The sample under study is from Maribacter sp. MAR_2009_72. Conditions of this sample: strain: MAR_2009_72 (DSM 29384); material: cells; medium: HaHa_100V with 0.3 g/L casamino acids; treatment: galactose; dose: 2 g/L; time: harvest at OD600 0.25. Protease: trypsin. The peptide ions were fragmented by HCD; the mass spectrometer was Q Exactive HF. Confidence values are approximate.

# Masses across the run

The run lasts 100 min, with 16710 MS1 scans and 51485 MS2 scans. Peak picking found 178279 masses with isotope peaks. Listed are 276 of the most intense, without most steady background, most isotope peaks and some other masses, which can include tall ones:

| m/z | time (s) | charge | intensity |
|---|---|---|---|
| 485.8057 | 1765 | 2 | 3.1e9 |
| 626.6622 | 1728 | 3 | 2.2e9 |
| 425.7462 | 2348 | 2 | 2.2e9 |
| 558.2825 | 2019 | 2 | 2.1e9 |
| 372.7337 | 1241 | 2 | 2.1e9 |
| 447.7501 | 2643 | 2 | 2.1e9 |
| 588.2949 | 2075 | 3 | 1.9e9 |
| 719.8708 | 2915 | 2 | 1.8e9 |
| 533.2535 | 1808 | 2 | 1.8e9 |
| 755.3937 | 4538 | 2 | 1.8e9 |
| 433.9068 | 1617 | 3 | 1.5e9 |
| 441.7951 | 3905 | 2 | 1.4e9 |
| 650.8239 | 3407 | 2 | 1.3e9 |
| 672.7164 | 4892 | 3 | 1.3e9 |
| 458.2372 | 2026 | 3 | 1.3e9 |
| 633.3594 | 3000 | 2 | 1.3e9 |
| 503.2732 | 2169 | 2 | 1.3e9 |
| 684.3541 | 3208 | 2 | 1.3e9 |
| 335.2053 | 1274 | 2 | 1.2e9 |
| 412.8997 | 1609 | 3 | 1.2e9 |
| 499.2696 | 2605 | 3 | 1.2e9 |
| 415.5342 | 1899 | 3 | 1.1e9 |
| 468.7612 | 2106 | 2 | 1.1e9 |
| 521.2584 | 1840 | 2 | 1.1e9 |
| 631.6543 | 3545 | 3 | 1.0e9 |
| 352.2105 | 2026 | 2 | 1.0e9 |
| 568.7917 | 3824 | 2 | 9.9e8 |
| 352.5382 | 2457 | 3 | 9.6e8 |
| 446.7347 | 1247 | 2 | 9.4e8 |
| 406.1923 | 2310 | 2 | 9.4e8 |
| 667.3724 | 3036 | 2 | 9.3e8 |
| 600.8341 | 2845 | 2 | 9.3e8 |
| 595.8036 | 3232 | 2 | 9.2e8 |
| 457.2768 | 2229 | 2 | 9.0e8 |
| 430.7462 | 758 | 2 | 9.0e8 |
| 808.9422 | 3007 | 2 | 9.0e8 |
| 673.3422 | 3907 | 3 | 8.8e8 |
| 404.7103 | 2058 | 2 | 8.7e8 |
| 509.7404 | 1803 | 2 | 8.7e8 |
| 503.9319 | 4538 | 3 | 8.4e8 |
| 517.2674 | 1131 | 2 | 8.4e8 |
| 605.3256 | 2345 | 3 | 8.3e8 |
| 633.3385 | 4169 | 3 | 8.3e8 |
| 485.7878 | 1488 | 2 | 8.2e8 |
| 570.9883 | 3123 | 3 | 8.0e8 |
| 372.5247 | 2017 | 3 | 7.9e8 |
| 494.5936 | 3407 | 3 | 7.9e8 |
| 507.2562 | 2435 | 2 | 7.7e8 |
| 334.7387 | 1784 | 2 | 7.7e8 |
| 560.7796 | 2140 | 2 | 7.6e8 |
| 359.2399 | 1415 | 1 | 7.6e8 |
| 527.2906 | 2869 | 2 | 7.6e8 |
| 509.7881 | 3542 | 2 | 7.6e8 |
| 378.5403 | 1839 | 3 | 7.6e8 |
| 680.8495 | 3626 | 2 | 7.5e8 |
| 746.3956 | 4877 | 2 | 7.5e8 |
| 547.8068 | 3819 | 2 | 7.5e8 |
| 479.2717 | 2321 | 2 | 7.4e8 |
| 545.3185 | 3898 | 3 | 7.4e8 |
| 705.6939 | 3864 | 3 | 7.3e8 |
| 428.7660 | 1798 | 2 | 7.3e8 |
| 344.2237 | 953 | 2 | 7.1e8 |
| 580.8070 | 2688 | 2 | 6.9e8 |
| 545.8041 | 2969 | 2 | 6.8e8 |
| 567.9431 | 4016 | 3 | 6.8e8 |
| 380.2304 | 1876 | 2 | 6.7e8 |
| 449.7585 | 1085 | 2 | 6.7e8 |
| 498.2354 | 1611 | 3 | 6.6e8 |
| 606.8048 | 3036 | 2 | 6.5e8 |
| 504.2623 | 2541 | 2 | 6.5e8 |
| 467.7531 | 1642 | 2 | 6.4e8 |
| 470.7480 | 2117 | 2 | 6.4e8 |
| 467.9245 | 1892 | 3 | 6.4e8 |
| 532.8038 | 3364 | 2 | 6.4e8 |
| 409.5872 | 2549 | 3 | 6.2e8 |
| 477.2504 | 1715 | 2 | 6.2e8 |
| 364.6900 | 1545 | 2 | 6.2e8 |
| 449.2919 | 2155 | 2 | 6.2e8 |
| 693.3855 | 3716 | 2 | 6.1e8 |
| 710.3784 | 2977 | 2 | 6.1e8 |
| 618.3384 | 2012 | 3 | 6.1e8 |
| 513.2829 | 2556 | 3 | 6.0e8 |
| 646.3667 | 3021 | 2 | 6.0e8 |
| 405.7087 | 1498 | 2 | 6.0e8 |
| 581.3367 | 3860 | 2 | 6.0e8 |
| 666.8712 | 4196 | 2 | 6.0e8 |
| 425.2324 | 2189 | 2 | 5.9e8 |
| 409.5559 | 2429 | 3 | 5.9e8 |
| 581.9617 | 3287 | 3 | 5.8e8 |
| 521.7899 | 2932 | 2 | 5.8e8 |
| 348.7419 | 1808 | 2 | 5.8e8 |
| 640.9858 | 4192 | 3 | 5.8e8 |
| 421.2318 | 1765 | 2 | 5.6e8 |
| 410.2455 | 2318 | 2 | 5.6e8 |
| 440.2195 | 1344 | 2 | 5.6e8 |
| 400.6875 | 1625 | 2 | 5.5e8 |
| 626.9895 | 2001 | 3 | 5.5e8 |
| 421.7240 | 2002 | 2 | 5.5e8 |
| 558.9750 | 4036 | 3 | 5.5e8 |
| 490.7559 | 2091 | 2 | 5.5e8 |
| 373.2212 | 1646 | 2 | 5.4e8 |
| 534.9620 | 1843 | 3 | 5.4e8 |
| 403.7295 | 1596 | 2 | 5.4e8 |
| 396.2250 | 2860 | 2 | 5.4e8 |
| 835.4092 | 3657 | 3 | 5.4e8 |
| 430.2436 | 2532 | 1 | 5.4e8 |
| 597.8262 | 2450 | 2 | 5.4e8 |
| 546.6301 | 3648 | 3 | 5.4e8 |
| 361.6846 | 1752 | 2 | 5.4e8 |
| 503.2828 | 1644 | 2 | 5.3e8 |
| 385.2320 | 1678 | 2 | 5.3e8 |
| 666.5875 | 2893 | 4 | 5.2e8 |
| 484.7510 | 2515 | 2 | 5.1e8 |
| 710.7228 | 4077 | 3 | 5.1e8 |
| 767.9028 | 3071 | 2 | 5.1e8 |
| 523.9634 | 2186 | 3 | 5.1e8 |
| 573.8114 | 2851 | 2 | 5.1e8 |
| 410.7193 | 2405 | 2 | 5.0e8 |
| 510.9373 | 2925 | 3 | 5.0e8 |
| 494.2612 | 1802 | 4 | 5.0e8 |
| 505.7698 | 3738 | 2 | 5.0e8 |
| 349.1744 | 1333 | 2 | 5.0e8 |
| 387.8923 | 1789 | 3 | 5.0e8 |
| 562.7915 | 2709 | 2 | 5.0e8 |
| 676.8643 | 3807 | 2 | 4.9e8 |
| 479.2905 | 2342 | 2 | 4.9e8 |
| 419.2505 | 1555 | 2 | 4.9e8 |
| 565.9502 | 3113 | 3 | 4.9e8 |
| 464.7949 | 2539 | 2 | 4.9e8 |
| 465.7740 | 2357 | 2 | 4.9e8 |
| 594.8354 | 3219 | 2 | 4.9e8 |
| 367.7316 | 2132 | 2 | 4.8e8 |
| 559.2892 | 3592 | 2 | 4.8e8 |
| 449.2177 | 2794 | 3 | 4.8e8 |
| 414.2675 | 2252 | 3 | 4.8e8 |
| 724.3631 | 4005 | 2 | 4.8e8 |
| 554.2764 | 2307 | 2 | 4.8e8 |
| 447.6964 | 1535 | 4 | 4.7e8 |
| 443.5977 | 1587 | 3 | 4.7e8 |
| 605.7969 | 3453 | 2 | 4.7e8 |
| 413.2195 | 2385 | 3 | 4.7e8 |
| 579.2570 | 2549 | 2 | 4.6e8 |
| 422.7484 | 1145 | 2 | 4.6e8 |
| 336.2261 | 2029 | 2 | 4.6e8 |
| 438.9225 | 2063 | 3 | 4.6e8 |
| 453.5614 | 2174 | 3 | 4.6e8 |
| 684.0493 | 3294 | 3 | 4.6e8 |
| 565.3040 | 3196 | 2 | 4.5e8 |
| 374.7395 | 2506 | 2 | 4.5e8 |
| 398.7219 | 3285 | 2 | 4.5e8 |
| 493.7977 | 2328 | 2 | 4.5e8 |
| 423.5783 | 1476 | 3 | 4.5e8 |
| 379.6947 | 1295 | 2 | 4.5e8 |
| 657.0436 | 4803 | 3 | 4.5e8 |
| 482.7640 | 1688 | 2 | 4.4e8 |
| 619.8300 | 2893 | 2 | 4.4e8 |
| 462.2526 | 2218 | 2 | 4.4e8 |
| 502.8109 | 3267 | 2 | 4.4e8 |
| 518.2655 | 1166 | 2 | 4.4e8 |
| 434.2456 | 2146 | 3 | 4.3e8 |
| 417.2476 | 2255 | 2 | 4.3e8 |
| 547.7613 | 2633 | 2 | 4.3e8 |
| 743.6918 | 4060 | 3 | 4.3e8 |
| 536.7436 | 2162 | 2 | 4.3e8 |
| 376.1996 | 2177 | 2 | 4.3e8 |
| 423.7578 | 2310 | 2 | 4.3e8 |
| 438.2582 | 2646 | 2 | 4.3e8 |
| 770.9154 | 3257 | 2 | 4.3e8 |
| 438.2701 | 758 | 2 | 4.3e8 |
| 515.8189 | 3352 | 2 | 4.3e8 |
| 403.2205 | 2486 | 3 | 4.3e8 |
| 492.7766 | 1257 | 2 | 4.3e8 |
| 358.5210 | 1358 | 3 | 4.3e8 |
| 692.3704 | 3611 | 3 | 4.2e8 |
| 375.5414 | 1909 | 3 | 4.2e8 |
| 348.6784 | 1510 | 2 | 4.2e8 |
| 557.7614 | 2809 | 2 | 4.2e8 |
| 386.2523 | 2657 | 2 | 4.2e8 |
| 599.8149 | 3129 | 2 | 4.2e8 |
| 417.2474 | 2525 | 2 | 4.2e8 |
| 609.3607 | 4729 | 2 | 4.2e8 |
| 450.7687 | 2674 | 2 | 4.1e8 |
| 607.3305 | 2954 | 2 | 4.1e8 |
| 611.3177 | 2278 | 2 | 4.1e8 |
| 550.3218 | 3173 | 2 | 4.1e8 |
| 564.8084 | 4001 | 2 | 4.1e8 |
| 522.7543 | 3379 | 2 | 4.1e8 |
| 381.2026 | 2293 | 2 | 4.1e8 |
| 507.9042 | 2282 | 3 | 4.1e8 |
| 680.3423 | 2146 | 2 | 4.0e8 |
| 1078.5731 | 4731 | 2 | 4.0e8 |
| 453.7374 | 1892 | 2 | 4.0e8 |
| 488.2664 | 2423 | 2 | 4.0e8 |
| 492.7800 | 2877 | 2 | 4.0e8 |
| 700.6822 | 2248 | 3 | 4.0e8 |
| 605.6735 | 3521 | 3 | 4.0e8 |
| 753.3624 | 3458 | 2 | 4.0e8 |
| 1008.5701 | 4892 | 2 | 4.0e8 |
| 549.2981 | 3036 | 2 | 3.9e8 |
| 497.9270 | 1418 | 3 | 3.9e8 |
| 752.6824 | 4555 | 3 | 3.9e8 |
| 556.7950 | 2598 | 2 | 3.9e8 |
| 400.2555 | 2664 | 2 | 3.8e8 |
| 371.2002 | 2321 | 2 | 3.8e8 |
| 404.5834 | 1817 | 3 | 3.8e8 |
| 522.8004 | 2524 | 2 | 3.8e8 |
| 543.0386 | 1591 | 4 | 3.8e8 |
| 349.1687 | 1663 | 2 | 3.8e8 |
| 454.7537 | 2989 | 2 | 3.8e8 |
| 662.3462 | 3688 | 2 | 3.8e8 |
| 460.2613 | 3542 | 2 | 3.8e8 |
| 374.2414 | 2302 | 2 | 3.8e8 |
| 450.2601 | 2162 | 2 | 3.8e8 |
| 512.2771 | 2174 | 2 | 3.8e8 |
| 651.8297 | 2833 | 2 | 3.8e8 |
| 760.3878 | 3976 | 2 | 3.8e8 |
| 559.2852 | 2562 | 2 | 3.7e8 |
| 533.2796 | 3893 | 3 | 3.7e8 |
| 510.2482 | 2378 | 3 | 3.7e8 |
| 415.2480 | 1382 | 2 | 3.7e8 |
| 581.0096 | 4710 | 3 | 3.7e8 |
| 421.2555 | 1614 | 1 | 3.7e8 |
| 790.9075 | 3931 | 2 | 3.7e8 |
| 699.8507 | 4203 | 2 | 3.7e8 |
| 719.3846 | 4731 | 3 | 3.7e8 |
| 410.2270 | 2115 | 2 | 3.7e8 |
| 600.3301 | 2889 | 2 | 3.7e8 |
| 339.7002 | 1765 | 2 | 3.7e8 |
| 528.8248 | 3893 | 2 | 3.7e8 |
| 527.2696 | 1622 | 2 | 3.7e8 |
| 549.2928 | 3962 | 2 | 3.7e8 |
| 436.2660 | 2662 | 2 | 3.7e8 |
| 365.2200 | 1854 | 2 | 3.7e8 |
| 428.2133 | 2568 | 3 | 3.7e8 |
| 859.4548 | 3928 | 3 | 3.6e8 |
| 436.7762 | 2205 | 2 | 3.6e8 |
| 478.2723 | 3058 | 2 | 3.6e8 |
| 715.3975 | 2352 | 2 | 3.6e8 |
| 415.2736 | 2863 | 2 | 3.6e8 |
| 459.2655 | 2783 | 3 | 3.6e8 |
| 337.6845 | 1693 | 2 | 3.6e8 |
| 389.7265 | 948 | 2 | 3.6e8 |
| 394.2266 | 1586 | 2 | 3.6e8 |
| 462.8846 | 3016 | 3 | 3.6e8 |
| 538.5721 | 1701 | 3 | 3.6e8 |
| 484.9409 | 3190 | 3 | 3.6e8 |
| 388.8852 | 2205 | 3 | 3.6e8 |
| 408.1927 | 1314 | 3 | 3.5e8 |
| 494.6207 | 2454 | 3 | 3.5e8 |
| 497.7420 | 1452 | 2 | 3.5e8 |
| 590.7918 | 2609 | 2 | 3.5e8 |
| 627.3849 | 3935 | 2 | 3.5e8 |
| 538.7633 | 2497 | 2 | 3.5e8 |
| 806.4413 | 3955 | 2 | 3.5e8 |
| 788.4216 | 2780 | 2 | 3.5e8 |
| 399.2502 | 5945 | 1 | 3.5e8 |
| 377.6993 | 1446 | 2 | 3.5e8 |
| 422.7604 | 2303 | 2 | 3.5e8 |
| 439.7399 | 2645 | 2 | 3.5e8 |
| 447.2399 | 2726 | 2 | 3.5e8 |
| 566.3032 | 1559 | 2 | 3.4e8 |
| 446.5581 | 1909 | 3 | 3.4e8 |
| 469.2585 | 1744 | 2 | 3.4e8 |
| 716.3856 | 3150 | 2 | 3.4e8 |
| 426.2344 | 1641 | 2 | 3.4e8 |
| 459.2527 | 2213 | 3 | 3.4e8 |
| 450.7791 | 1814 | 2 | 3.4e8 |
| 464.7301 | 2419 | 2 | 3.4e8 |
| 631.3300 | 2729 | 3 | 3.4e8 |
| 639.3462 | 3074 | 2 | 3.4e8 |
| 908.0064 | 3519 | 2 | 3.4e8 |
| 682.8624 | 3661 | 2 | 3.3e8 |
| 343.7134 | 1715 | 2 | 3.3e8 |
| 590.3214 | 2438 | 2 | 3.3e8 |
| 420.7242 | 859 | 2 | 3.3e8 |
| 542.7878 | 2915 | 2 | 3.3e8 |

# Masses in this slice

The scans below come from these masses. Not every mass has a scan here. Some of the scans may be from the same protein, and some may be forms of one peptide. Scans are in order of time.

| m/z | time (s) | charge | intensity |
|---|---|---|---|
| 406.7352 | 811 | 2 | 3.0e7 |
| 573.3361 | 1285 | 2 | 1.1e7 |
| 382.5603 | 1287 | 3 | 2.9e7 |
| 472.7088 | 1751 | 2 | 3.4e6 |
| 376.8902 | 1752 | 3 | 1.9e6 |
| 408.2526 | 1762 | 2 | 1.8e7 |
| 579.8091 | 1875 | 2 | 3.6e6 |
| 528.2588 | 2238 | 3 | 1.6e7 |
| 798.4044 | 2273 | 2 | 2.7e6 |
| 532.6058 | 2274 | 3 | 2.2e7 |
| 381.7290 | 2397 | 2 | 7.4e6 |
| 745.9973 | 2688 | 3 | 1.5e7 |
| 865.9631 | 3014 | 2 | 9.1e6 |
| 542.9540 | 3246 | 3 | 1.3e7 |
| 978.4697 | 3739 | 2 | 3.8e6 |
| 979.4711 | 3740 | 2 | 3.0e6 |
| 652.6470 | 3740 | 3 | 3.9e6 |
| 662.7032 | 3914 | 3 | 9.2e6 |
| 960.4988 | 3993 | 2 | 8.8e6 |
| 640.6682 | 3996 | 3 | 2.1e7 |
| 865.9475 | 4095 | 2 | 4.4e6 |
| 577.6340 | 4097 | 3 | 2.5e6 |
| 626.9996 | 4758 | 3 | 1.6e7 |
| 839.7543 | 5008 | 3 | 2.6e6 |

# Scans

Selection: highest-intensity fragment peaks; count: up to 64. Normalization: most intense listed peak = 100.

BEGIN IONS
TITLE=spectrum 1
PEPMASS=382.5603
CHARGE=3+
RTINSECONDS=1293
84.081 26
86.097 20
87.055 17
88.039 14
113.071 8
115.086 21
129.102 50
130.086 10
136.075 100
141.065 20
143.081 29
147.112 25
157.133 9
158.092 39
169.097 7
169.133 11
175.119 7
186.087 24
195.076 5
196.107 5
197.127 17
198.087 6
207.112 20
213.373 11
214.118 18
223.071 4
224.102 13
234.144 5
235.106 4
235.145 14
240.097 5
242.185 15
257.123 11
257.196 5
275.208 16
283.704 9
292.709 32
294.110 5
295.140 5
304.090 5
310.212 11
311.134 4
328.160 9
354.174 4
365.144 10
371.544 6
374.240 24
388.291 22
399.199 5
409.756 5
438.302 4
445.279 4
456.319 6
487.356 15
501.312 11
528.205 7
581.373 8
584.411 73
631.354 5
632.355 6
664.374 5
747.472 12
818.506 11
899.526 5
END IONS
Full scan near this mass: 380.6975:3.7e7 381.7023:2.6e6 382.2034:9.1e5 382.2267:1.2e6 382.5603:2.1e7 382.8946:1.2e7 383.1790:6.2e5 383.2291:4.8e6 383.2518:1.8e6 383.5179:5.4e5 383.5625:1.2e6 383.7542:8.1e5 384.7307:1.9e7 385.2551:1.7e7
Peak assignments: y1+ +K 147.112, y2+ +K 275.208, y3+ +I 388.291, y4+ +V 487.356, y5+ +P 584.411, y5++ 292.709, y6+ +Y 747.472, y6++ 374.240, y7+ +A 818.506, y7++ 409.756, y8++ +A 445.279, b2+ +NA 186.087, b3+ +A 257.123, b4+ +A 328.160, b5+ +A 399.199, y1-H2O+ 129.102, y1-NH3+ 130.086, y2-H2O+ 257.196, b3-NH3+ 240.097, b4-NH3+ 311.134, a1+ 87.055, a2+ 158.092, int. AA-CO 115.086, int. AA 143.081, int. PV-CO 169.133, int. PV 197.127, int. AY-CO 207.112, int. AAA 214.118, int. AY 235.106, int. IK 242.185, int. PVI 310.212, int. PVIK 438.302, immonium K-NH3 84.081, immonium L/I 86.097, immonium Y 136.075
Top hit: NAAAAYPVIKK
How sure: very strong

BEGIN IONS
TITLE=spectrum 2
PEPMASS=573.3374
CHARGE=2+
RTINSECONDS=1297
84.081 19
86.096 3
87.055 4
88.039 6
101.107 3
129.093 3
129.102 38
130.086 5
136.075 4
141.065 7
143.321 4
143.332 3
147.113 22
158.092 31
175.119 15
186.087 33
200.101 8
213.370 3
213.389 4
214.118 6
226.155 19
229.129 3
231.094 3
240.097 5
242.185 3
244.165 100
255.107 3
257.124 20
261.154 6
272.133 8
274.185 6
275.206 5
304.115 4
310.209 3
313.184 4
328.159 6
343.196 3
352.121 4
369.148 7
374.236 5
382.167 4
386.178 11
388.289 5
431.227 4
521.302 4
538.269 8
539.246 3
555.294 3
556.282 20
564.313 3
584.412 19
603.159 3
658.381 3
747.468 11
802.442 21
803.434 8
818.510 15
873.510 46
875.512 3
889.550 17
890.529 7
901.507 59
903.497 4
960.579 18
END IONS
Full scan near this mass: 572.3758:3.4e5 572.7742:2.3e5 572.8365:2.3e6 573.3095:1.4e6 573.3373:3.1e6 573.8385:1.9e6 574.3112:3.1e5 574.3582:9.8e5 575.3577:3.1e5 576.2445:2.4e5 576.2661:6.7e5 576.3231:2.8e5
Same neutral mass as scan 1, in a different charge state and at about the same time. The peaks in common include scan 1's b4+, y1+, y2+, y3+, y5+, y6+, y6++ and y7+.
Peak assignments: y1+ +K 147.113, y2+ +K 275.206, y3+ +I 388.289, y5+ +PV 584.412, y6+ +Y 747.468, y6++ 374.236, y7+ +A 818.510, y8+ +A 889.550, y9+ +A 960.579, b2+ +NA 186.087, b3+ +A 257.124, b4+ +A 328.159, y1-H2O+ 129.102, y1-NH3+ 130.086, b3-NH3+ 240.097, b5-NH3+ 382.167, a1+ 87.055, a2+ 158.092, a3+ 229.129, int. AAA 214.118, int. PVI 310.209, int. AYPV 431.227, immonium K-NH3 84.081, immonium L/I 86.096, immonium K 101.107, immonium Y 136.075
Top hit: NAAAAYPVIKK
How sure: very strong

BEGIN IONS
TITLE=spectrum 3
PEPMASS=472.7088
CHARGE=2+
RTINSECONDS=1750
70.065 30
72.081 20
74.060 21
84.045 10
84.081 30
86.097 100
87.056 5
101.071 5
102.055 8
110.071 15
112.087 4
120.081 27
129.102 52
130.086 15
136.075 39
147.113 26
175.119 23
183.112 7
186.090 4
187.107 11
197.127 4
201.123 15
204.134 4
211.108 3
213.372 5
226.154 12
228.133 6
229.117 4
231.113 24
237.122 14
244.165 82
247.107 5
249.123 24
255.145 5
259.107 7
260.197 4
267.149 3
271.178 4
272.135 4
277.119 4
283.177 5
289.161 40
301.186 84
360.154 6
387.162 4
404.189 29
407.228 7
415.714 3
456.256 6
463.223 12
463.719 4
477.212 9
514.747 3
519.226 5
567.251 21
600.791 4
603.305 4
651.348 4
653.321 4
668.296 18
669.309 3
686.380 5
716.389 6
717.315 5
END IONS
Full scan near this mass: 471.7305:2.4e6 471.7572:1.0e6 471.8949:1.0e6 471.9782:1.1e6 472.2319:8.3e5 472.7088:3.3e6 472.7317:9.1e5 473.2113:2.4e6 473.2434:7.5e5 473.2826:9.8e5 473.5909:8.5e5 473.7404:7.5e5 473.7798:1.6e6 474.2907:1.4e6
Peak assignments: y1+ +R 175.119, y2+ +N 289.161, y3+ +D 404.189, y4+ +Y 567.251, y5+ +T 668.296, b2+ +EF 277.119, y2-NH3+ 272.135, y3-NH3+ 387.162, b2-H2O+ 259.107, b3-H2O+ 360.154, a1+ 102.055, a2+ 249.123, immonium T 74.060, immonium E-H2O 84.045, immonium N 87.056, immonium R-NH3 112.087, immonium F 120.081, immonium Y 136.075
Top hit: EFTYDNR
How sure: very strong

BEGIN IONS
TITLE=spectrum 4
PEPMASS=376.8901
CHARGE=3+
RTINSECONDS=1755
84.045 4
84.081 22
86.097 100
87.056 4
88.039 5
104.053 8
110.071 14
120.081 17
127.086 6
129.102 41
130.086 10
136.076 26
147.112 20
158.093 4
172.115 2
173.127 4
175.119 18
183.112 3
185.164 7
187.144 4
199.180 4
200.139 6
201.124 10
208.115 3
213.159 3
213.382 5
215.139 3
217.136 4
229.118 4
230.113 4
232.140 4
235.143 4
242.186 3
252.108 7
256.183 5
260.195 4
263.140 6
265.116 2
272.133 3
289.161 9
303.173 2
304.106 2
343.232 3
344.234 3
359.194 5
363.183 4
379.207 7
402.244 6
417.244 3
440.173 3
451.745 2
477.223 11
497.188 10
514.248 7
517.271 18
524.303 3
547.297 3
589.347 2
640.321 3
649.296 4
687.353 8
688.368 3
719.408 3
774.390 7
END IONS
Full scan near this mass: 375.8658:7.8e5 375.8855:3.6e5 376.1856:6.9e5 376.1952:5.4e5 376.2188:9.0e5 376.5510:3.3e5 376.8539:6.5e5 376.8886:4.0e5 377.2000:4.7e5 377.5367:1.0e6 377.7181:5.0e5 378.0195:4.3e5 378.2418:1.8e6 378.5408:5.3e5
Peak assignments: y1+ +R 175.119, y3+ +GM 363.183, y4+ +N 477.223, y6+ +PI 687.353, y7+ +S 774.390, y8++ +K 451.745, y1-NH3+ 158.093, a2+ 199.180, immonium K-NH3 84.081, immonium L/I 86.097, immonium N 87.056, immonium M 104.053
Top hit: ILKSPINGMR
How sure: strong

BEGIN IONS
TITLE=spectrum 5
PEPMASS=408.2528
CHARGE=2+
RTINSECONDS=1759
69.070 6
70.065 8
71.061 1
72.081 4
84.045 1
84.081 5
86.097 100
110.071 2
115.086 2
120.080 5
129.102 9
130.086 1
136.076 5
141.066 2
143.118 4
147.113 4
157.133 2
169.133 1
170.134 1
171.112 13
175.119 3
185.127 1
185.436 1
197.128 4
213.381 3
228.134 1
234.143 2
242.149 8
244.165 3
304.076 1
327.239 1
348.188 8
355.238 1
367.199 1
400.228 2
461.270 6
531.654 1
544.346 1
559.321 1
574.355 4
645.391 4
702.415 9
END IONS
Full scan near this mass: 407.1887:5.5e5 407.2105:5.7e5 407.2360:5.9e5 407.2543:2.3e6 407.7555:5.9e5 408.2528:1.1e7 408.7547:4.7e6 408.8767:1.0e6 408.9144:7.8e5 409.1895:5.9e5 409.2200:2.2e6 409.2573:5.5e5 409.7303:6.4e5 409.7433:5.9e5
Peak assignments: y1+ +K 147.113, y2+ +S 234.143, y3+ +N 348.188, y4+ +L 461.270, y5+ +L 574.355, y6+ +A 645.391, y7+ +G 702.415, b2+ +IG 171.112, b3+ +A 242.149, b4+ +L 355.238, y1-H2O+ 129.102, y1-NH3+ 130.086, a2+ 143.118, a4+ 327.239, int. AL-CO 157.133, int. AL 185.127, int. LN 228.134, immonium K-NH3 84.081, immonium L/I 86.097
Top hit: IGALLNSK
How sure: very strong

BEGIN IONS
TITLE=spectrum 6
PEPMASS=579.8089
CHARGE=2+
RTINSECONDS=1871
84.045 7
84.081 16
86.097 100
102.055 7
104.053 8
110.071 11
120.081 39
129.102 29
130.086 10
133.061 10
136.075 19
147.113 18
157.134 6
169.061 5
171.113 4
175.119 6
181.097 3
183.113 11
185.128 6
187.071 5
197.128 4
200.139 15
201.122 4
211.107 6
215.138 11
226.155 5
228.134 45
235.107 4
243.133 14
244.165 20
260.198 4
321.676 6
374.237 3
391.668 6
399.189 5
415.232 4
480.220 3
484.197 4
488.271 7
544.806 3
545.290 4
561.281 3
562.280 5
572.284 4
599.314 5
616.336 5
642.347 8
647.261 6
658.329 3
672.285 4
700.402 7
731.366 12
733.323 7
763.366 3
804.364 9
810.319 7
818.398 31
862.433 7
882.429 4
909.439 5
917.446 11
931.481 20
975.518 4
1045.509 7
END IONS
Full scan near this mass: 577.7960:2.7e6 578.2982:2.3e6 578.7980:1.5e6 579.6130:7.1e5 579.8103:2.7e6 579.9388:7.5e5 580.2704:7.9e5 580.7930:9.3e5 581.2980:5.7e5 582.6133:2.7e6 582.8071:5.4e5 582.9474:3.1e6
Peak assignments: y1+ +K 147.113, y2+ +L 260.198, y3+ +N 374.237, y5+ +QN 616.336, y6+ +D 731.366, y7+ +S 818.398, y8+ +L 931.481, b2+ +IN 228.134, y1-H2O+ 129.102, y1-NH3+ 130.086, y5-NH3+ 599.314, b2-NH3+ 211.107, a2+ 200.139, int. LS-H2O 183.113, int. LS 201.122, immonium Q-NH3 84.045, immonium K-NH3 84.081, immonium L/I 86.097
Top hit: INLSDQNNLK
How sure: very strong

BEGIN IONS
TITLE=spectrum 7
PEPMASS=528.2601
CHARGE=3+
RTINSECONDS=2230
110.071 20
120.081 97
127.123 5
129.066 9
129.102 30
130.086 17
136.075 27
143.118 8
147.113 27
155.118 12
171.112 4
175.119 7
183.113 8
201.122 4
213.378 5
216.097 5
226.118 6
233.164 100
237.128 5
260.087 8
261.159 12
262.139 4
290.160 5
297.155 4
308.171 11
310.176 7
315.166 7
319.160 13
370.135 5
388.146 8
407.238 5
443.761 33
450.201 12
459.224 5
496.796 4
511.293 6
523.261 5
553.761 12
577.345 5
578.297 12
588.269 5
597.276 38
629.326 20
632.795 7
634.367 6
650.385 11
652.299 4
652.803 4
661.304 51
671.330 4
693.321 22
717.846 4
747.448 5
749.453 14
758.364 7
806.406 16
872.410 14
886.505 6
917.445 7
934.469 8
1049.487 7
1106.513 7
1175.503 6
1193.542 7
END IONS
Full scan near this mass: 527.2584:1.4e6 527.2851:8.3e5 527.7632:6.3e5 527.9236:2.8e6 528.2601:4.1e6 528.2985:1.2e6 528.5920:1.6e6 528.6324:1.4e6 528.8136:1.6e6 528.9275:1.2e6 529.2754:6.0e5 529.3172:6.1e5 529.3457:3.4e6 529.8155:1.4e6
Peak assignments: y1+ +K 147.113, y2+ +D 262.139, y3+ +G 319.160, y4+ +M 450.201, y5+ +K 578.297, y6+ +D 693.321, y7+ +I 806.406, y8+ +Q 934.469, y9+ +D 1049.487, y10+ +G 1106.513, y10++ 553.761, y11+ +S 1193.542, y11++ 597.276, y12++ +A 632.795, y13++ +G 661.304, y14++ +I 717.846, b2+ +FI 261.159, y1-H2O+ 129.102, y1-NH3+ 130.086, y8-NH3+ 917.445, y8-NH3++ 459.224, y11-H2O++ 588.269, b9-NH3+ 872.410, b13-NH3++ 652.299, a2+ 233.164, int. GA 129.066, int. IG-CO 143.118, int. IG 171.112, int. GAS 216.097, int. SGD 260.087, int. SGDQ 388.146, immonium F 120.081, b13-NH3++ M+1 652.803
Top hit: FIGASGDQIDKMGDK isolated at M+1
How sure: very strong

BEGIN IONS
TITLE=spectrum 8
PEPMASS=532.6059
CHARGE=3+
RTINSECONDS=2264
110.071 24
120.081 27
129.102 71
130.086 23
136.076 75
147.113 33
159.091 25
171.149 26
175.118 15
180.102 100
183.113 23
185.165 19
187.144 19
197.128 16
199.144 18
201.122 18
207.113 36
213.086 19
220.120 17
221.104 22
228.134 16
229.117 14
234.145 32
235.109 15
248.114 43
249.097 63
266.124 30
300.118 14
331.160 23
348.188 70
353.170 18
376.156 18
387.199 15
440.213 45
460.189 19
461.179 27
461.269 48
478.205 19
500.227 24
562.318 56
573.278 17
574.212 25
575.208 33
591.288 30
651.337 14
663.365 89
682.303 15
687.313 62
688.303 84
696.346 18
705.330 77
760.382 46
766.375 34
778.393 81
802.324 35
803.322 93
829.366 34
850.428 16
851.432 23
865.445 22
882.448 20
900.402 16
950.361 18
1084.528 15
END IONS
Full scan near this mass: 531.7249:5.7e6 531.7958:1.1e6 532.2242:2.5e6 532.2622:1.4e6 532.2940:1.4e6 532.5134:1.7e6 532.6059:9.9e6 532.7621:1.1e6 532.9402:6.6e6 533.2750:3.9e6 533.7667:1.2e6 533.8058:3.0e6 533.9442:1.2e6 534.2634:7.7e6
Peak assignments: y1+ +K 147.113, y2+ +S 234.145, y3+ +N 348.188, y4+ +I 461.269, y5+ +T 562.318, y6+ +T 663.365, y7+ +D 778.393, b2+ +QH 266.124, b4+ +PD 478.205, b5+ +L 591.288, b6+ +N 705.330, b6++ 353.170, y1-H2O+ 129.102, y1-NH3+ 130.086, y3-NH3+ 331.160, y7-H2O+ 760.382, b2-H2O+ 248.114, b2-NH3+ 249.097, b4-H2O+ 460.189, b4-NH3+ 461.179, b5-H2O+ 573.278, b6-H2O+ 687.313, b6-NH3+ 688.303, int. DL-CO 201.122, int. PD 213.086, int. LN 228.134, int. DL 229.117, int. PDLN 440.213, immonium H 110.071
Top hit: QHPDLNLDTTINSK
How sure: very strong

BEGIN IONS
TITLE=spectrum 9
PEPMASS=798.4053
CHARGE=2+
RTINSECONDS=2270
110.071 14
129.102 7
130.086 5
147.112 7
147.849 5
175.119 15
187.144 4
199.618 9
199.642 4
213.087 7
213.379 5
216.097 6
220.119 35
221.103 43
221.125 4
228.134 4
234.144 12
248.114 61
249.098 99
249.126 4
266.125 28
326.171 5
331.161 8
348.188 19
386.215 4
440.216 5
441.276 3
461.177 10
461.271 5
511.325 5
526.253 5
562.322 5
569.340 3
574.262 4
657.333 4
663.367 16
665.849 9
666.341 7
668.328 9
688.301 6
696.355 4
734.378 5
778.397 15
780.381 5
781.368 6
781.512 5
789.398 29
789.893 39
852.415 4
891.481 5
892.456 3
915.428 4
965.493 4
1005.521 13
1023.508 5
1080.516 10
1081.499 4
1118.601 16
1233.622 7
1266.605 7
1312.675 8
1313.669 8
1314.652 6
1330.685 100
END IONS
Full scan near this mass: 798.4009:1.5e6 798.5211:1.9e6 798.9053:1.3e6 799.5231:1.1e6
Same neutral mass as scan 8, at another charge and at about the same time. The peaks in common include scan 8's b2+, y1+, y2+, y3+, y4+, y5+, y6+ and y7+.
Peak assignments: y1+ +K 147.112, y2+ +S 234.144, y3+ +N 348.188, y4+ +I 461.271, y5+ +T 562.322, y6+ +T 663.367, y7+ +D 778.397, y8+ +L 891.481, y9+ +N 1005.521, y10+ +L 1118.601, y11+ +D 1233.622, y12+ +P 1330.685, y12++ 665.849, y13++ +H 734.378, b2+ +QH 266.125, y1-H2O+ 129.102, y1-NH3+ 130.086, y3-NH3+ 331.161, y12-H2O+ 1312.675, y12-NH3+ 1313.669, y12-NH3++ 657.333, b2-H2O+ 248.114, b2-NH3+ 249.098, b4-NH3+ 461.177, b5-NH3+ 574.262, b6-NH3+ 688.301, b8-H2O+ 915.428, precursor-H2O++ 789.398, precursor-NH3++ 789.893, int. PD 213.087, int. LN 228.134, int. PDL 326.171, int. PDLN 440.216, int. PDLNLD 668.328, immonium H 110.071
Top hit: QHPDLNLDTTINSK
How sure: very strong

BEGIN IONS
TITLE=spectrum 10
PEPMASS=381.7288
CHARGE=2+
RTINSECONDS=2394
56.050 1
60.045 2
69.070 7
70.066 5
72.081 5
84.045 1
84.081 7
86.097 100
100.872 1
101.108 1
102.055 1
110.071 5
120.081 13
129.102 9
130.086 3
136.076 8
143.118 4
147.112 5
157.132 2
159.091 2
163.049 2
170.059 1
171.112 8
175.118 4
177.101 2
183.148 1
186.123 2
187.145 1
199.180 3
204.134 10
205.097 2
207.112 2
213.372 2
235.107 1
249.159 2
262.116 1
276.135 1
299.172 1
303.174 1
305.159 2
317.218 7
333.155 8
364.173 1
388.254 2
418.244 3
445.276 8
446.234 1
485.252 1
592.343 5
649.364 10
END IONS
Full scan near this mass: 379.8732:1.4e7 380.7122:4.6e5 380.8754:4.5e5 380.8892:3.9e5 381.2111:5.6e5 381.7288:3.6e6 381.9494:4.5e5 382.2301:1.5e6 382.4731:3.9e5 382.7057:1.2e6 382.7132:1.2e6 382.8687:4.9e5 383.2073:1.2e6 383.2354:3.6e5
Peak assignments: y1+ +K 147.112, y2+ +G 204.134, y3+ +I 317.218, y4+ +A 388.254, y5+ +G 445.276, y6+ +F 592.343, y7+ +G 649.364, b2+ +IG 171.112, b5+ +FGA 446.234, y1-H2O+ 129.102, y1-NH3+ 130.086, y2-H2O+ 186.123, a2+ 143.118, a5+ 418.244, int. GF-CO 177.101, int. GF 205.097, int. GFG 262.116, int. FGA 276.135, int. GAIG 299.172, int. GFGA 333.155, immonium K-NH3 84.081, immonium L/I 86.097, immonium K 101.108, immonium F 120.081
Top hit: IGFGAIGK
How sure: very strong

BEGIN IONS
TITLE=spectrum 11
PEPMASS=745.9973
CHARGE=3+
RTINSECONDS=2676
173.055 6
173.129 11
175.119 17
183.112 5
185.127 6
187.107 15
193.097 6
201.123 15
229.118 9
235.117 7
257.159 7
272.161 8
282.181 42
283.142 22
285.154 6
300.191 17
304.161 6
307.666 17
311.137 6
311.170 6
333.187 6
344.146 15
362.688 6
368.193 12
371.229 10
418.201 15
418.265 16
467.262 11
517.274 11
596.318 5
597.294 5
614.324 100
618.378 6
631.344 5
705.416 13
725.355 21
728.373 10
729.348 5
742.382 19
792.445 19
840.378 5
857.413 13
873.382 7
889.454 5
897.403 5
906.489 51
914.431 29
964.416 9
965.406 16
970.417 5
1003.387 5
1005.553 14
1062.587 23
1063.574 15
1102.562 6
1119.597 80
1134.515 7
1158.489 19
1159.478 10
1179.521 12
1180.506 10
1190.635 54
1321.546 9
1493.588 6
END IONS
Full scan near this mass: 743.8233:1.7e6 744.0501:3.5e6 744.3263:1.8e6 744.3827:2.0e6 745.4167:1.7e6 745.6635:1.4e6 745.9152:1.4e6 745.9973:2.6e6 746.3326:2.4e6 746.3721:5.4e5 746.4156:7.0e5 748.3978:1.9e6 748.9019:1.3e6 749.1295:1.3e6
Peak assignments: y1+ +R 175.119, y2+ +E 304.161, y3+ +N 418.201, y4+ +V 517.274, y5+ +P 614.324, y5++ 307.666, y6+ +Q 742.382, y7+ +D 857.413, y8+ +G 914.431, y10+ +GY 1134.515, b2+ +LD 229.118, b3+ +D 344.146, b9+ 970.417, b11+ +MG 1158.489, b12+ +Y 1321.546, b14+ +GD 1493.588, y5-H2O+ 596.318, y5-NH3+ 597.294, y6-NH3+ 725.355, y6-H2O++ 362.688, y7-NH3+ 840.378, y8-NH3+ 897.403, a2+ 201.123, int. PVN 311.170
Top hit: LDDFPHTGSMGYGDQPVNER isolated at M+1
How sure: very strong

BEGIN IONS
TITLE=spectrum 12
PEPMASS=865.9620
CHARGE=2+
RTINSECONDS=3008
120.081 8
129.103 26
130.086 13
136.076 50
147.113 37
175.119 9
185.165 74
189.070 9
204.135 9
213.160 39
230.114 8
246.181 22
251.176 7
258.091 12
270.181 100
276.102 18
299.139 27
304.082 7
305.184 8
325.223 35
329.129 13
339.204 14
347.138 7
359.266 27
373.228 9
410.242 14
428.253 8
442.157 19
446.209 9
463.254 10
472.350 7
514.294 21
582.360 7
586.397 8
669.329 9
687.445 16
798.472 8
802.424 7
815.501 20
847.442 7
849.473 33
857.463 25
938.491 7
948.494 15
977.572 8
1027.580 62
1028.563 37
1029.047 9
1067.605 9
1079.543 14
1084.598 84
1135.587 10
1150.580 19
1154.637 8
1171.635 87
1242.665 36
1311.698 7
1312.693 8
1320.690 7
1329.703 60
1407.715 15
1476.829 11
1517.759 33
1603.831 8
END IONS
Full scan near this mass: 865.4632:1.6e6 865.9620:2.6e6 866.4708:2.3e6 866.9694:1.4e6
Peak assignments: y1+ +K 147.113, y2+ +V 246.181, y3+ +L 359.266, y4+ +I 472.350, y5+ +N 586.397, y6+ +T 687.445, y7+ +Q 815.501, y9+ +PD 1027.580, y9++ 514.294, y10+ +G 1084.598, y11+ +S 1171.635, y12+ +A 1242.665, y13+ +S 1329.703, y15+ +GM 1517.759, b2+ +VI 213.160, b3+ +G 270.181, y1-H2O+ 129.103, y1-NH3+ 130.086, y7-NH3+ 798.472, y13-H2O+ 1311.698, a2+ 185.165, int. GM 189.070, int. QT 230.114, int. GMS-H2O 258.091, int. GMS 276.102, int. GMSA 347.138, y13-H2O+ M+1 1312.693
Top hit: VIGMSASGPDQTNILVK isolated at M+1
How sure: very strong

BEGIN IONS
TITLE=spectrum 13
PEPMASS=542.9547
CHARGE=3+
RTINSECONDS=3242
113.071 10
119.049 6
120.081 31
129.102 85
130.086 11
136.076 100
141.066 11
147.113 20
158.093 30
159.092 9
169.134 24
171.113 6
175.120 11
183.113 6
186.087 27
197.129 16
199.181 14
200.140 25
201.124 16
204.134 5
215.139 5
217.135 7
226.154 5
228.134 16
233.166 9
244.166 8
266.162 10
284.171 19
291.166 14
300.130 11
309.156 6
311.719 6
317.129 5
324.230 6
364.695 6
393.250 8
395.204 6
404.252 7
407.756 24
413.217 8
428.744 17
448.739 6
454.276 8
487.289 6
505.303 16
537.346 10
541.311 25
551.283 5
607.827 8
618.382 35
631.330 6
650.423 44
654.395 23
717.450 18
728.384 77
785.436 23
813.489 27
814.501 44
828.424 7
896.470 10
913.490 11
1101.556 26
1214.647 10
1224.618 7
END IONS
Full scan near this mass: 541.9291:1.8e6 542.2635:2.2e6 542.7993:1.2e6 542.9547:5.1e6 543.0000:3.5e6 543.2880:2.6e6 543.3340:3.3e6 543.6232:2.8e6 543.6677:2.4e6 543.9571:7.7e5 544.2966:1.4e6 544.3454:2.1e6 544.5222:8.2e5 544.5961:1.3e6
Peak assignments: y1+ +K 147.113, y2+ +H 284.171, y4+ +GI 454.276, y5+ +S 541.311, y6+ +L 654.395, y7+ +M 785.436, y8+ +Q 913.490, y10+ +GM 1101.556, y10++ 551.283, y11+ +I 1214.647, y11++ 607.827, b2+ +NA 186.087, b3+ +N 300.130, b4+ +I 413.217, y1-H2O+ 129.102, y1-NH3+ 130.086, y2-H2O+ 266.162, y8-NH3+ 896.470, y8-NH3++ 448.739, b4-H2O+ 395.204, a2+ 158.093, int. GMQ 317.129
Top hit: NANIIGMQMLSGIHK
How sure: very strong
Probably co-isolated: TPKPILYPVLTLSGK, charge 3, m/z 543.00; its peaks: y2+ 204.134, y3+ 291.166, y4+ 404.252, y5+ 505.303, y6+ 618.382, b6+ 650.423, y7+ 717.450, b7+ 813.489, y8+ 814.501

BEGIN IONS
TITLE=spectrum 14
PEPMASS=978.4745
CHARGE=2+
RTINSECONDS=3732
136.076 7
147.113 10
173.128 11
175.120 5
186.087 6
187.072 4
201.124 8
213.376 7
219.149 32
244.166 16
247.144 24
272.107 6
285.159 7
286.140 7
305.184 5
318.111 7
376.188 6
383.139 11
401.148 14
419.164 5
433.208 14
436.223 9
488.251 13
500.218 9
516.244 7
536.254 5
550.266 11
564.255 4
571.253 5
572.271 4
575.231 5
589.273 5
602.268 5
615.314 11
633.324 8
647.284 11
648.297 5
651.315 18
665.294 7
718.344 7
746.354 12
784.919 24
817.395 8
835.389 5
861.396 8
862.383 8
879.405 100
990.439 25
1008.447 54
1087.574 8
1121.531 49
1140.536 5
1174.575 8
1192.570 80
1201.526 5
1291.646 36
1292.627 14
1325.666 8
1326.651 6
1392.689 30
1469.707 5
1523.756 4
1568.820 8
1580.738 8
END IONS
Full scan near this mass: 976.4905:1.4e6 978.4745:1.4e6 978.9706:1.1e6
Peak assignments: y1+ +K 147.113, y3+ +GT 305.184, y4+ +M 436.223, y5+ +N 550.266, y6+ +T 651.315, y8+ +PM 879.405, y9+ +E 1008.447, y10+ +I 1121.531, y11+ +A 1192.570, y12+ +V 1291.646, y13+ +T 1392.689, y14+ +M 1523.756, y15+ +G 1580.738, b2+ +FV 247.144, b3+ +E 376.188, b4+ +G 433.208, b5+ +M 564.255, b6+ +T 665.294, b8+ +VA 835.389, b11+ +IEP 1174.575, y8-H2O+ 861.396, y8-NH3+ 862.383, y9-H2O+ 990.439, b6-H2O+ 647.284, b7-H2O+ 746.354, b8-H2O+ 817.395, a2+ 219.149, a5+ 536.254, int. TV-CO 173.128, int. EG 187.072, int. TV 201.124, int. VEG 286.140, int. EGM 318.111, int. PMTNM 575.231
Top hit: FVEGMTVAIEPMTNMGTK
How sure: strong

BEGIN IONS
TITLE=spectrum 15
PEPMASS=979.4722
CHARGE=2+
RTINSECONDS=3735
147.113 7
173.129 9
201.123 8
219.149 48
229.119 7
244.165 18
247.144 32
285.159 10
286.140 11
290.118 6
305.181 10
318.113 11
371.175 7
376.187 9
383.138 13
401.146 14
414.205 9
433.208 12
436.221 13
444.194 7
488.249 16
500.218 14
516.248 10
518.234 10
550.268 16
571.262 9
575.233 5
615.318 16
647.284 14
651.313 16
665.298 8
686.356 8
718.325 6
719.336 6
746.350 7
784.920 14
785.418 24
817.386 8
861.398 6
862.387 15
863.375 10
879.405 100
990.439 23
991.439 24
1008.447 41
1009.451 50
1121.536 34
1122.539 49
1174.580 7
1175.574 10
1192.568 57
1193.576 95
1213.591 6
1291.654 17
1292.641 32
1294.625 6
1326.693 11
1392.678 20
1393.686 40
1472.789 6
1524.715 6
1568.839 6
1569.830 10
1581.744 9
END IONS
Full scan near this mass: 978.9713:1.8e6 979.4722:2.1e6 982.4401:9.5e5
Peak assignments: y1+ +K 147.113, y3+ +GT 305.181, y4+ +M 436.221, y5+ +N 550.268, y6+ +T 651.313, y8+ +PM 879.405, y9+ +E 1008.447, y10+ +I 1121.536, y11+ +A 1192.568, y13+ +TV 1392.678, b2+ +FV 247.144, b3+ +E 376.187, b4+ +G 433.208, b6+ +MT 665.298, b11+ 1174.580, y8-H2O+ 861.398, y8-NH3+ 862.387, y9-H2O+ 990.439, b6-H2O+ 647.284, b7-H2O+ 746.350, b8-H2O+ 817.386, a2+ 219.149, int. TV-CO 173.129, int. TV 201.123, int. VE 229.119, int. VEG 286.140, int. GMT 290.118, int. EGM 318.113, int. PMTN 444.194, int. PMTNM 575.233, y9-H2O+ M+1 991.439, y9+ M+1 1009.451, y10+ M+1 1122.539, b11+ M+1 1175.574, y11+ M+1 1193.576, y13+ M+1 1393.686
Top hit: FVEGMTVAIEPMTNMGTK isolated at M+2
How sure: very strong

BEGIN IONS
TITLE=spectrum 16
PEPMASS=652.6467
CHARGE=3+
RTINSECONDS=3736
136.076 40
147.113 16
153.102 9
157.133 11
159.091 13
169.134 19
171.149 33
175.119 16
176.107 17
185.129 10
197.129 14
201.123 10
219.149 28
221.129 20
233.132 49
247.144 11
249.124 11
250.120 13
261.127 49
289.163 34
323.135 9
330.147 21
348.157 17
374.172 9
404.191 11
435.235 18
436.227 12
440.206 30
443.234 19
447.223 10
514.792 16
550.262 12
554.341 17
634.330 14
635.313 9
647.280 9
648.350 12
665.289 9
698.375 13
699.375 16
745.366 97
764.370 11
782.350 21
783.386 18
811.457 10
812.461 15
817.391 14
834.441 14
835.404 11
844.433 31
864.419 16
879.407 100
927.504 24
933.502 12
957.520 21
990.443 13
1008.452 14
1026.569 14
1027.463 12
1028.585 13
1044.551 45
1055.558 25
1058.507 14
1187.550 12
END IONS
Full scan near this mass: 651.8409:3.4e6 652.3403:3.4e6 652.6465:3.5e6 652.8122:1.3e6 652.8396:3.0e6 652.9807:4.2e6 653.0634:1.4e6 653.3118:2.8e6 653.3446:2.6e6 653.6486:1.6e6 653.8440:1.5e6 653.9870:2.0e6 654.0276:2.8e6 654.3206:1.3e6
The same neutral mass as scan 14, at another charge and at about the same time. Recurring here: scan 14's b2+, b6+, b8+, y1+, y4+, y5+, y8+ and y9+.
Peak assignments: y1+ +K 147.113, y4+ +MGT 436.227, y5+ +N 550.262, y7+ +MT 782.350, y8+ +P 879.407, y8++ 440.206, y9+ +E 1008.452, b2+ +FV 247.144, b6+ 665.289, b7+ +V 764.370, b8+ +A 835.404, y9-H2O+ 990.443, b6-H2O+ 647.280, b8-H2O+ 817.391, a2+ 219.149, int. PMT 330.147
Top hit: FVEGMTVAIEPMTNMGTK
How sure: very strong

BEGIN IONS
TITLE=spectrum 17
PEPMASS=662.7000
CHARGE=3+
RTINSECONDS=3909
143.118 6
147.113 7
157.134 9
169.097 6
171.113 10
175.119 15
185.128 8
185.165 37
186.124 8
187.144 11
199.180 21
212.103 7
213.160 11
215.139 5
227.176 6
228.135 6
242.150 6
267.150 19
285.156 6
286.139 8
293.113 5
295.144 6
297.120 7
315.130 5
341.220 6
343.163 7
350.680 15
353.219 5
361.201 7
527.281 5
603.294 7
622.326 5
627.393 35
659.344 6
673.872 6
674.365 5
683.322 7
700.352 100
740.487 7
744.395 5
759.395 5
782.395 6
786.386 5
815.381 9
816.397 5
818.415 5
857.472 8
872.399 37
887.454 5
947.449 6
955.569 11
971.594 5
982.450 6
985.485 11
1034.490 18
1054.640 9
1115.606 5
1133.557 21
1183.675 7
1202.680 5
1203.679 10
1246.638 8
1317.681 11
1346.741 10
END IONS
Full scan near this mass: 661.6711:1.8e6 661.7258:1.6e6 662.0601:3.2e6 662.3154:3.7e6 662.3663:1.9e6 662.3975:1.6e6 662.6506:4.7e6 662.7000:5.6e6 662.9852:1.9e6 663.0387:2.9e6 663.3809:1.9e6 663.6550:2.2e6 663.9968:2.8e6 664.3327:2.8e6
Peak assignments: y1+ +R 175.119, y6+ 627.393, y7+ +L 740.487, y9+ +SQ 955.569, y10+ +V 1054.640, y11+ +E 1183.675, y12+ +Y 1346.741, y12++ 673.872, b2+ +LL 227.176, b11+ 1246.638, a2+ 199.180
Top hit: LLENAVYEVSQLPGIGKR
How sure: strong

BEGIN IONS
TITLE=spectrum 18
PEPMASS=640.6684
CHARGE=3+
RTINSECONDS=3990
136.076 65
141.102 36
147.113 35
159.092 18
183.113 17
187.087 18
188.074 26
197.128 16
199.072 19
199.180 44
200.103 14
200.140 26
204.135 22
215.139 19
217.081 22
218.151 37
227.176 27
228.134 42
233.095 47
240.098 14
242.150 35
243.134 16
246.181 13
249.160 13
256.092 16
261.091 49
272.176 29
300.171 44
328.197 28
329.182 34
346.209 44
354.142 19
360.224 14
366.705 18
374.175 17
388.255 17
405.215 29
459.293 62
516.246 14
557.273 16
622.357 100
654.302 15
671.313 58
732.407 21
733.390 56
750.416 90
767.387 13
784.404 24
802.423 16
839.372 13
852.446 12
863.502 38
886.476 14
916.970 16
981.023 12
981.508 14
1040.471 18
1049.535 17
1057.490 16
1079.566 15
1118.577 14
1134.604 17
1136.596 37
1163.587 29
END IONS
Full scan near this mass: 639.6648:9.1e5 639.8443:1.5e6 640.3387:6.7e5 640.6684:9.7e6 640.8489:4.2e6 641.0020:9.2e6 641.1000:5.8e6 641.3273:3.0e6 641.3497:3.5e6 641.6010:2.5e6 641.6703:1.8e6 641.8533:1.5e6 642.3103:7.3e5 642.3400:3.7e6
Peak assignments: y1+ +K 147.113, y2+ +A 218.151, y3+ +Q 346.209, y4+ +L 459.293, y5+ +Y 622.357, y6+ +Q 750.416, y7+ +I 863.502, y9+ +SE 1079.566, y10+ +G 1136.596, b2+ +LW 300.171, b4+ +EQ 557.273, b5+ +N 671.313, b6+ +I 784.404, b9+ +GSE 1057.490, y2-H2O+ 200.140, y3-H2O+ 328.197, y3-NH3+ 329.182, y6-NH3+ 733.390, y10-H2O+ 1118.577, b9-NH3+ 1040.471, a2+ 272.176, int. SE-H2O 199.072, int. QA 200.103, int. EI-CO 215.139, int. SE 217.081, int. NI 228.134, int. IQ 242.150, int. EI 243.134, int. IQY 405.215, immonium Y 136.076, immonium W 159.092
Top hit: LWEQNIGSEIQYLQAK
How sure: very strong

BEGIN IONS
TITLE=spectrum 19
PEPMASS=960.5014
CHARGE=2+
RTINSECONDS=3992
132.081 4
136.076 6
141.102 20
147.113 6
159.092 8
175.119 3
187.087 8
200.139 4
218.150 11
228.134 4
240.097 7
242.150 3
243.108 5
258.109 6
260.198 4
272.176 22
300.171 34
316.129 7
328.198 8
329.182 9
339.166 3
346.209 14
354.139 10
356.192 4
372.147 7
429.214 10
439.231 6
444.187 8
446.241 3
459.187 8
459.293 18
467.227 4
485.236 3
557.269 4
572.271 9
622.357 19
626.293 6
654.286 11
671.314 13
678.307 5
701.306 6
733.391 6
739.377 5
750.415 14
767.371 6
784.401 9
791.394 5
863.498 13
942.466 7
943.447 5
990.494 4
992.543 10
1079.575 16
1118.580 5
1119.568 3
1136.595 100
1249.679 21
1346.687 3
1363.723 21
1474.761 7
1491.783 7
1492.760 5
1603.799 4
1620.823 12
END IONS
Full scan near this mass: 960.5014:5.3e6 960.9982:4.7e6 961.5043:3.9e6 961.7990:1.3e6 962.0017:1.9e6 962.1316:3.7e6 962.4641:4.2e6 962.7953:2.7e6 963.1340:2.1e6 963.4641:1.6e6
The same neutral mass as scan 18, in a different charge state and at about the same time. Shared peaks include that scan's y2+, y3+, y4+, y5+, y6+, y7+, y9+ and y10+.
Peak assignments: y1+ +K 147.113, y2+ +A 218.150, y3+ +Q 346.209, y4+ +L 459.293, y5+ +Y 622.357, y6+ +Q 750.415, y7+ +I 863.498, y8+ +E 992.543, y9+ +S 1079.575, y10+ +G 1136.595, y11+ +I 1249.679, y12+ +N 1363.723, y13+ +Q 1491.783, y14+ +E 1620.823, b2+ +LW 300.171, b3+ +E 429.214, b4+ +Q 557.269, b5+ +N 671.314, b6+ +I 784.401, y2-H2O+ 200.139, y3-H2O+ 328.198, y3-NH3+ 329.182, y6-NH3+ 733.391, y10-H2O+ 1118.580, y10-NH3+ 1119.568, y12-NH3+ 1346.687, y13-NH3+ 1474.761, y14-NH3+ 1603.799, b5-NH3+ 654.286, b6-NH3+ 767.371, a2+ 272.176, int. NI 228.134, int. EQ-H2O 240.097, int. IQ 242.150, int. QN 243.108, int. EQ 258.109, int. WE 316.129, int. QNI 356.192, int. WEQ 444.187, int. EQNI 485.236, immonium Y 136.076, immonium W 159.092
Top hit: LWEQNIGSEIQYLQAK
How sure: very strong

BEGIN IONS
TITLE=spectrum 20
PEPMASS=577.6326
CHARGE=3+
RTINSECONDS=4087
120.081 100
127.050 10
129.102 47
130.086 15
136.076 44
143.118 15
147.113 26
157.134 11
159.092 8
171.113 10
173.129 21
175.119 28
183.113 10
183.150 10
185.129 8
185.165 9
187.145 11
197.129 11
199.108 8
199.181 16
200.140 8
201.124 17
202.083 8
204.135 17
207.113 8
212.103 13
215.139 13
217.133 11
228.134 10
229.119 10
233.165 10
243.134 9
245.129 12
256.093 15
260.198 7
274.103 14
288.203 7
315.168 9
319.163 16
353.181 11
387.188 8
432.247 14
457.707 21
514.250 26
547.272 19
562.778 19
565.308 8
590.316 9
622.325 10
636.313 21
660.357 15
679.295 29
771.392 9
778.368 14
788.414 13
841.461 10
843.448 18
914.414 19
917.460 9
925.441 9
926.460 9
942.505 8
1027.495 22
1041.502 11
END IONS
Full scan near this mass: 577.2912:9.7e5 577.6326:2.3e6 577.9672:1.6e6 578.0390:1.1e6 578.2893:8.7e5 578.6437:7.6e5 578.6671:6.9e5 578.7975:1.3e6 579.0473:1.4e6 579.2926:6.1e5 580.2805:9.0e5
Peak assignments: y1+ +K 147.113, y2+ +G 204.135, y3+ +N[+0.9840] 319.163, y4+ +L 432.247, y5+ +D 547.272, y6+ +I 660.357, y7+ +Q 788.414, y8+ +E 917.460, b3+ +GSE 274.103, b4+ +I 387.188, y1-H2O+ 129.102, y1-NH3+ 130.086, y7-NH3+ 771.392, b2-H2O+ 127.050, b3-H2O+ 256.093, int. LSN 315.168
Top hit: GSEILSNLEQIDLN[+0.9840]GK
How sure: very strong

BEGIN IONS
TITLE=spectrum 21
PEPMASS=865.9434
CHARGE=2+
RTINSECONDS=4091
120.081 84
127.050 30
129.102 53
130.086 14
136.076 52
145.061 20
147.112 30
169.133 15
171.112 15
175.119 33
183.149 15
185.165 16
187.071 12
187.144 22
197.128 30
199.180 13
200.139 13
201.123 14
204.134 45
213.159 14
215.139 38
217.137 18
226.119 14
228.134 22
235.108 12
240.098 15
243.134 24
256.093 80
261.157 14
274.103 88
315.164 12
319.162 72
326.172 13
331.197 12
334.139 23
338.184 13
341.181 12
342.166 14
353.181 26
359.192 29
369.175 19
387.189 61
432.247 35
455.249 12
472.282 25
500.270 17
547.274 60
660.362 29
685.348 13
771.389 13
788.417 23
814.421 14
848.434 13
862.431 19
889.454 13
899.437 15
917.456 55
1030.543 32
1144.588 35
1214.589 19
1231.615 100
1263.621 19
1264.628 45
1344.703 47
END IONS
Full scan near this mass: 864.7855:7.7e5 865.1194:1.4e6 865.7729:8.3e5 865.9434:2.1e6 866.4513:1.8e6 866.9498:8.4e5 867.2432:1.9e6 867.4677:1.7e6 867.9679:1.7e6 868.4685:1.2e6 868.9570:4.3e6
Same neutral mass as scan 20, at another charge and at about the same time. Shared peaks include scan 20's y1+, y2+, y3+, y4+, y5+, y6+, y7+ and y8+.
Peak assignments: y1+ +K 147.112, y2+ +G 204.134, y3+ +N[+0.9840] 319.162, y4+ +L 432.247, y5+ +D 547.274, y6+ +I 660.362, y7+ +Q 788.417, y8+ +E 917.456, y9+ +L 1030.543, y10+ +N 1144.588, y11+ +S 1231.615, y12+ +L 1344.703, b2+ +GS 145.061, b3+ +E 274.103, b4+ +I 387.189, b5+ +L 500.270, y1-H2O+ 129.102, y1-NH3+ 130.086, y7-NH3+ 771.389, y11-NH3+ 1214.589, b2-H2O+ 127.050, b3-H2O+ 256.093, b4-H2O+ 369.175, a4+ 359.192, int. NL-CO 200.139, int. LS 201.123, int. EI-CO 215.139, int. NL 228.134, int. EI 243.134, int. LSN 315.164
Top hit: GSEILSNLEQIDLN[+0.9840]GK
How sure: very strong

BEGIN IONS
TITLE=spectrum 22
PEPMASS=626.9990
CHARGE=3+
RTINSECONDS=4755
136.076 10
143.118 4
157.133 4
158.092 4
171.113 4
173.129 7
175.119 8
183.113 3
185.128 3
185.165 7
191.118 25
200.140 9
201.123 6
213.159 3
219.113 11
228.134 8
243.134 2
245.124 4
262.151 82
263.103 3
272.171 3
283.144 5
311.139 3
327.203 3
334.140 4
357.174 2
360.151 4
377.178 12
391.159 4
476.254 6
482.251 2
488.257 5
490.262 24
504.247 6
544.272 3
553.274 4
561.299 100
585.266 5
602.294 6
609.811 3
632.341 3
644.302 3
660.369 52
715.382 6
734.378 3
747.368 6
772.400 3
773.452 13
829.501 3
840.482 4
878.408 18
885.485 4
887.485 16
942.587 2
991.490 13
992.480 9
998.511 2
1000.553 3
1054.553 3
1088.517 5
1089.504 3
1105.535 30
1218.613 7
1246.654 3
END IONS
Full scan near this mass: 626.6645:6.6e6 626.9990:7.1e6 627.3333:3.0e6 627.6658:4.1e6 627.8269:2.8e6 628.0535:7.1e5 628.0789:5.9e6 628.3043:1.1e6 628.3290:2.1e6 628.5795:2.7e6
Peak assignments: y1+ +R 175.119, y2+ +S 262.151, y3+ +D 377.178, y4+ +I 490.262, y5+ +A 561.299, y6+ +V 660.369, y7+ +L 773.452, y11+ 1246.654, b2+ +AF 219.113, b3+ +D 334.140, b4+ +G 391.159, b5+ +I 504.247, b6+ +K 632.341, b7+ +D 747.368, b8+ +M 878.408, b9+ +I 991.490, b10+ +N 1105.535, b10++ 553.274, b11+ +L 1218.613, b11++ 609.811, y1-NH3+ 158.092, y2-NH3+ 245.124, y3-NH3+ 360.151, y5-NH3+ 544.272, b10-NH3+ 1088.517, a2+ 191.118, a5+ 476.254, int. GI-CO 143.118, int. AI-CO 157.133, int. GI 171.113, int. AI 185.128, int. LV-CO 185.165, int. IN-CO 200.140, int. LV 213.159, int. IN 228.134, int. FD 263.103, int. NLV 327.203, int. IKDM 488.257
Top hit: AFDGIKDMINLVAIDSR isolated at M+1
How sure: very strong

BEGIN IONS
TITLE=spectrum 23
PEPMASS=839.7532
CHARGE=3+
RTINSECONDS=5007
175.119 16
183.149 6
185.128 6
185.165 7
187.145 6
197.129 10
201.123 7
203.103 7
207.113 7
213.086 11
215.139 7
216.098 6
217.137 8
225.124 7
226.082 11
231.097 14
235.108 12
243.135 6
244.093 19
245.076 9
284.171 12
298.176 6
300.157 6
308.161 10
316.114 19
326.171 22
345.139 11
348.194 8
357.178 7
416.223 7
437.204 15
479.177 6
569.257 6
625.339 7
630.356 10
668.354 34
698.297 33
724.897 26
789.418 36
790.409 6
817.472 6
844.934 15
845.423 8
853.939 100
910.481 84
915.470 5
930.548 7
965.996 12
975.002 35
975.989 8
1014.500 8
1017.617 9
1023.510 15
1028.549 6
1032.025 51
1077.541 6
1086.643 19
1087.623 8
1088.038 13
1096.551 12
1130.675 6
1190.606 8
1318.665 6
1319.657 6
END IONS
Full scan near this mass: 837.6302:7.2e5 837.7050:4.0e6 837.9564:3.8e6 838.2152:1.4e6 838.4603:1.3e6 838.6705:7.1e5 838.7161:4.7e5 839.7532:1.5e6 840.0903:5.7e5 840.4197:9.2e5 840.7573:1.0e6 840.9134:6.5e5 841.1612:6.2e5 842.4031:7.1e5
Peak assignments: y1+ +R 175.119, y5+ 630.356, y11++ 668.354, y12++ +I 724.897, y13++ +E 789.418, y14++ +E 853.939, y15++ +I 910.481, y16++ +E 975.002, y17++ +N 1032.025, y18++ +E 1096.551, b2+ +[-17.0265]-QL 225.124, b3+ +T 326.171, b5+ +EN 569.257, b6+ +E 698.297, y11-NH3+ 1318.665, y14-H2O++ 844.934, y14-NH3++ 845.423, y16-H2O++ 965.996, y17-NH3++ 1023.510, y18-NH3++ 1088.038, b2-H2O+ 207.113, b3-H2O+ 308.161, b4-H2O+ 437.204, a2+ 197.129, a3+ 298.176, int. LT-CO 187.145, int. IS 201.123, int. TE-CO 203.103, int. TE-H2O 213.086, int. LT 215.139, int. EN-CO 216.098, int. EN-H2O 226.082, int. TE 231.097, int. SF 235.108, int. EI 243.135, int. EN 244.093, int. DE 245.076, int. TEN 345.139, int. SFL 348.194, int. NEI 357.178, y11-NH3+ M+1 1319.657
Top hit: [-17.0265]-QLTENEIEEISSFLRDELNVR
How sure: very strong

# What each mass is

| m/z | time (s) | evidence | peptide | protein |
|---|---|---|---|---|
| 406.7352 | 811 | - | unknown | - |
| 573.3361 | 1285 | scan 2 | NAAAAYPVIKK | - |
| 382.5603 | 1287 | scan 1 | NAAAAYPVIKK | - |
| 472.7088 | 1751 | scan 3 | EFTYDNR | - |
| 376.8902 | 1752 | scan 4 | ILKSPINGMR | - |
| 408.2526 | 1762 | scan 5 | IGALLNSK | - |
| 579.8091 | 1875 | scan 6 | INLSDQNNLK | - |
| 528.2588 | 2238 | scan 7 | FIGASGDQIDKMGDK isolated at M+1 | - |
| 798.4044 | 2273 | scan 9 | QHPDLNLDTTINSK | - |
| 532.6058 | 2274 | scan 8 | QHPDLNLDTTINSK | - |
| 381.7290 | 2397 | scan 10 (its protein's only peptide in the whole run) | IGFGAIGK | FAD:protein FMN transferase (A0ABY0U5T2) (rests on one peptide) |
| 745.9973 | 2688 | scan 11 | LDDFPHTGSMGYGDQPVNER isolated at M+1 | - |
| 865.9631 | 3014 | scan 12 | VIGMSASGPDQTNILVK isolated at M+1 | - |
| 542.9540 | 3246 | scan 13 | NANIIGMQMLSGIHK | - |
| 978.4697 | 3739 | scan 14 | FVEGMTVAIEPMTNMGTK | - |
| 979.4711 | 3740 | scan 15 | FVEGMTVAIEPMTNMGTK isolated at M+2 | - |
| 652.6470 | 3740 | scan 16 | FVEGMTVAIEPMTNMGTK | - |
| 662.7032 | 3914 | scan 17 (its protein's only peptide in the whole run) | LLENAVYEVSQLPGIGKR | recR (rests on one peptide) |
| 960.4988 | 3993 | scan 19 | LWEQNIGSEIQYLQAK | - |
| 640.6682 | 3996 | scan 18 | LWEQNIGSEIQYLQAK | - |
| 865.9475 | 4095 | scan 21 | GSEILSNLEQIDLN[+0.9840]GK | - |
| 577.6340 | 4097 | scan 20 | GSEILSNLEQIDLN[+0.9840]GK | - |
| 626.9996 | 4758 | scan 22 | AFDGIKDMINLVAIDSR isolated at M+1 | - |
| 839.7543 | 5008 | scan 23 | [-17.0265]-QLTENEIEEISSFLRDELNVR | - |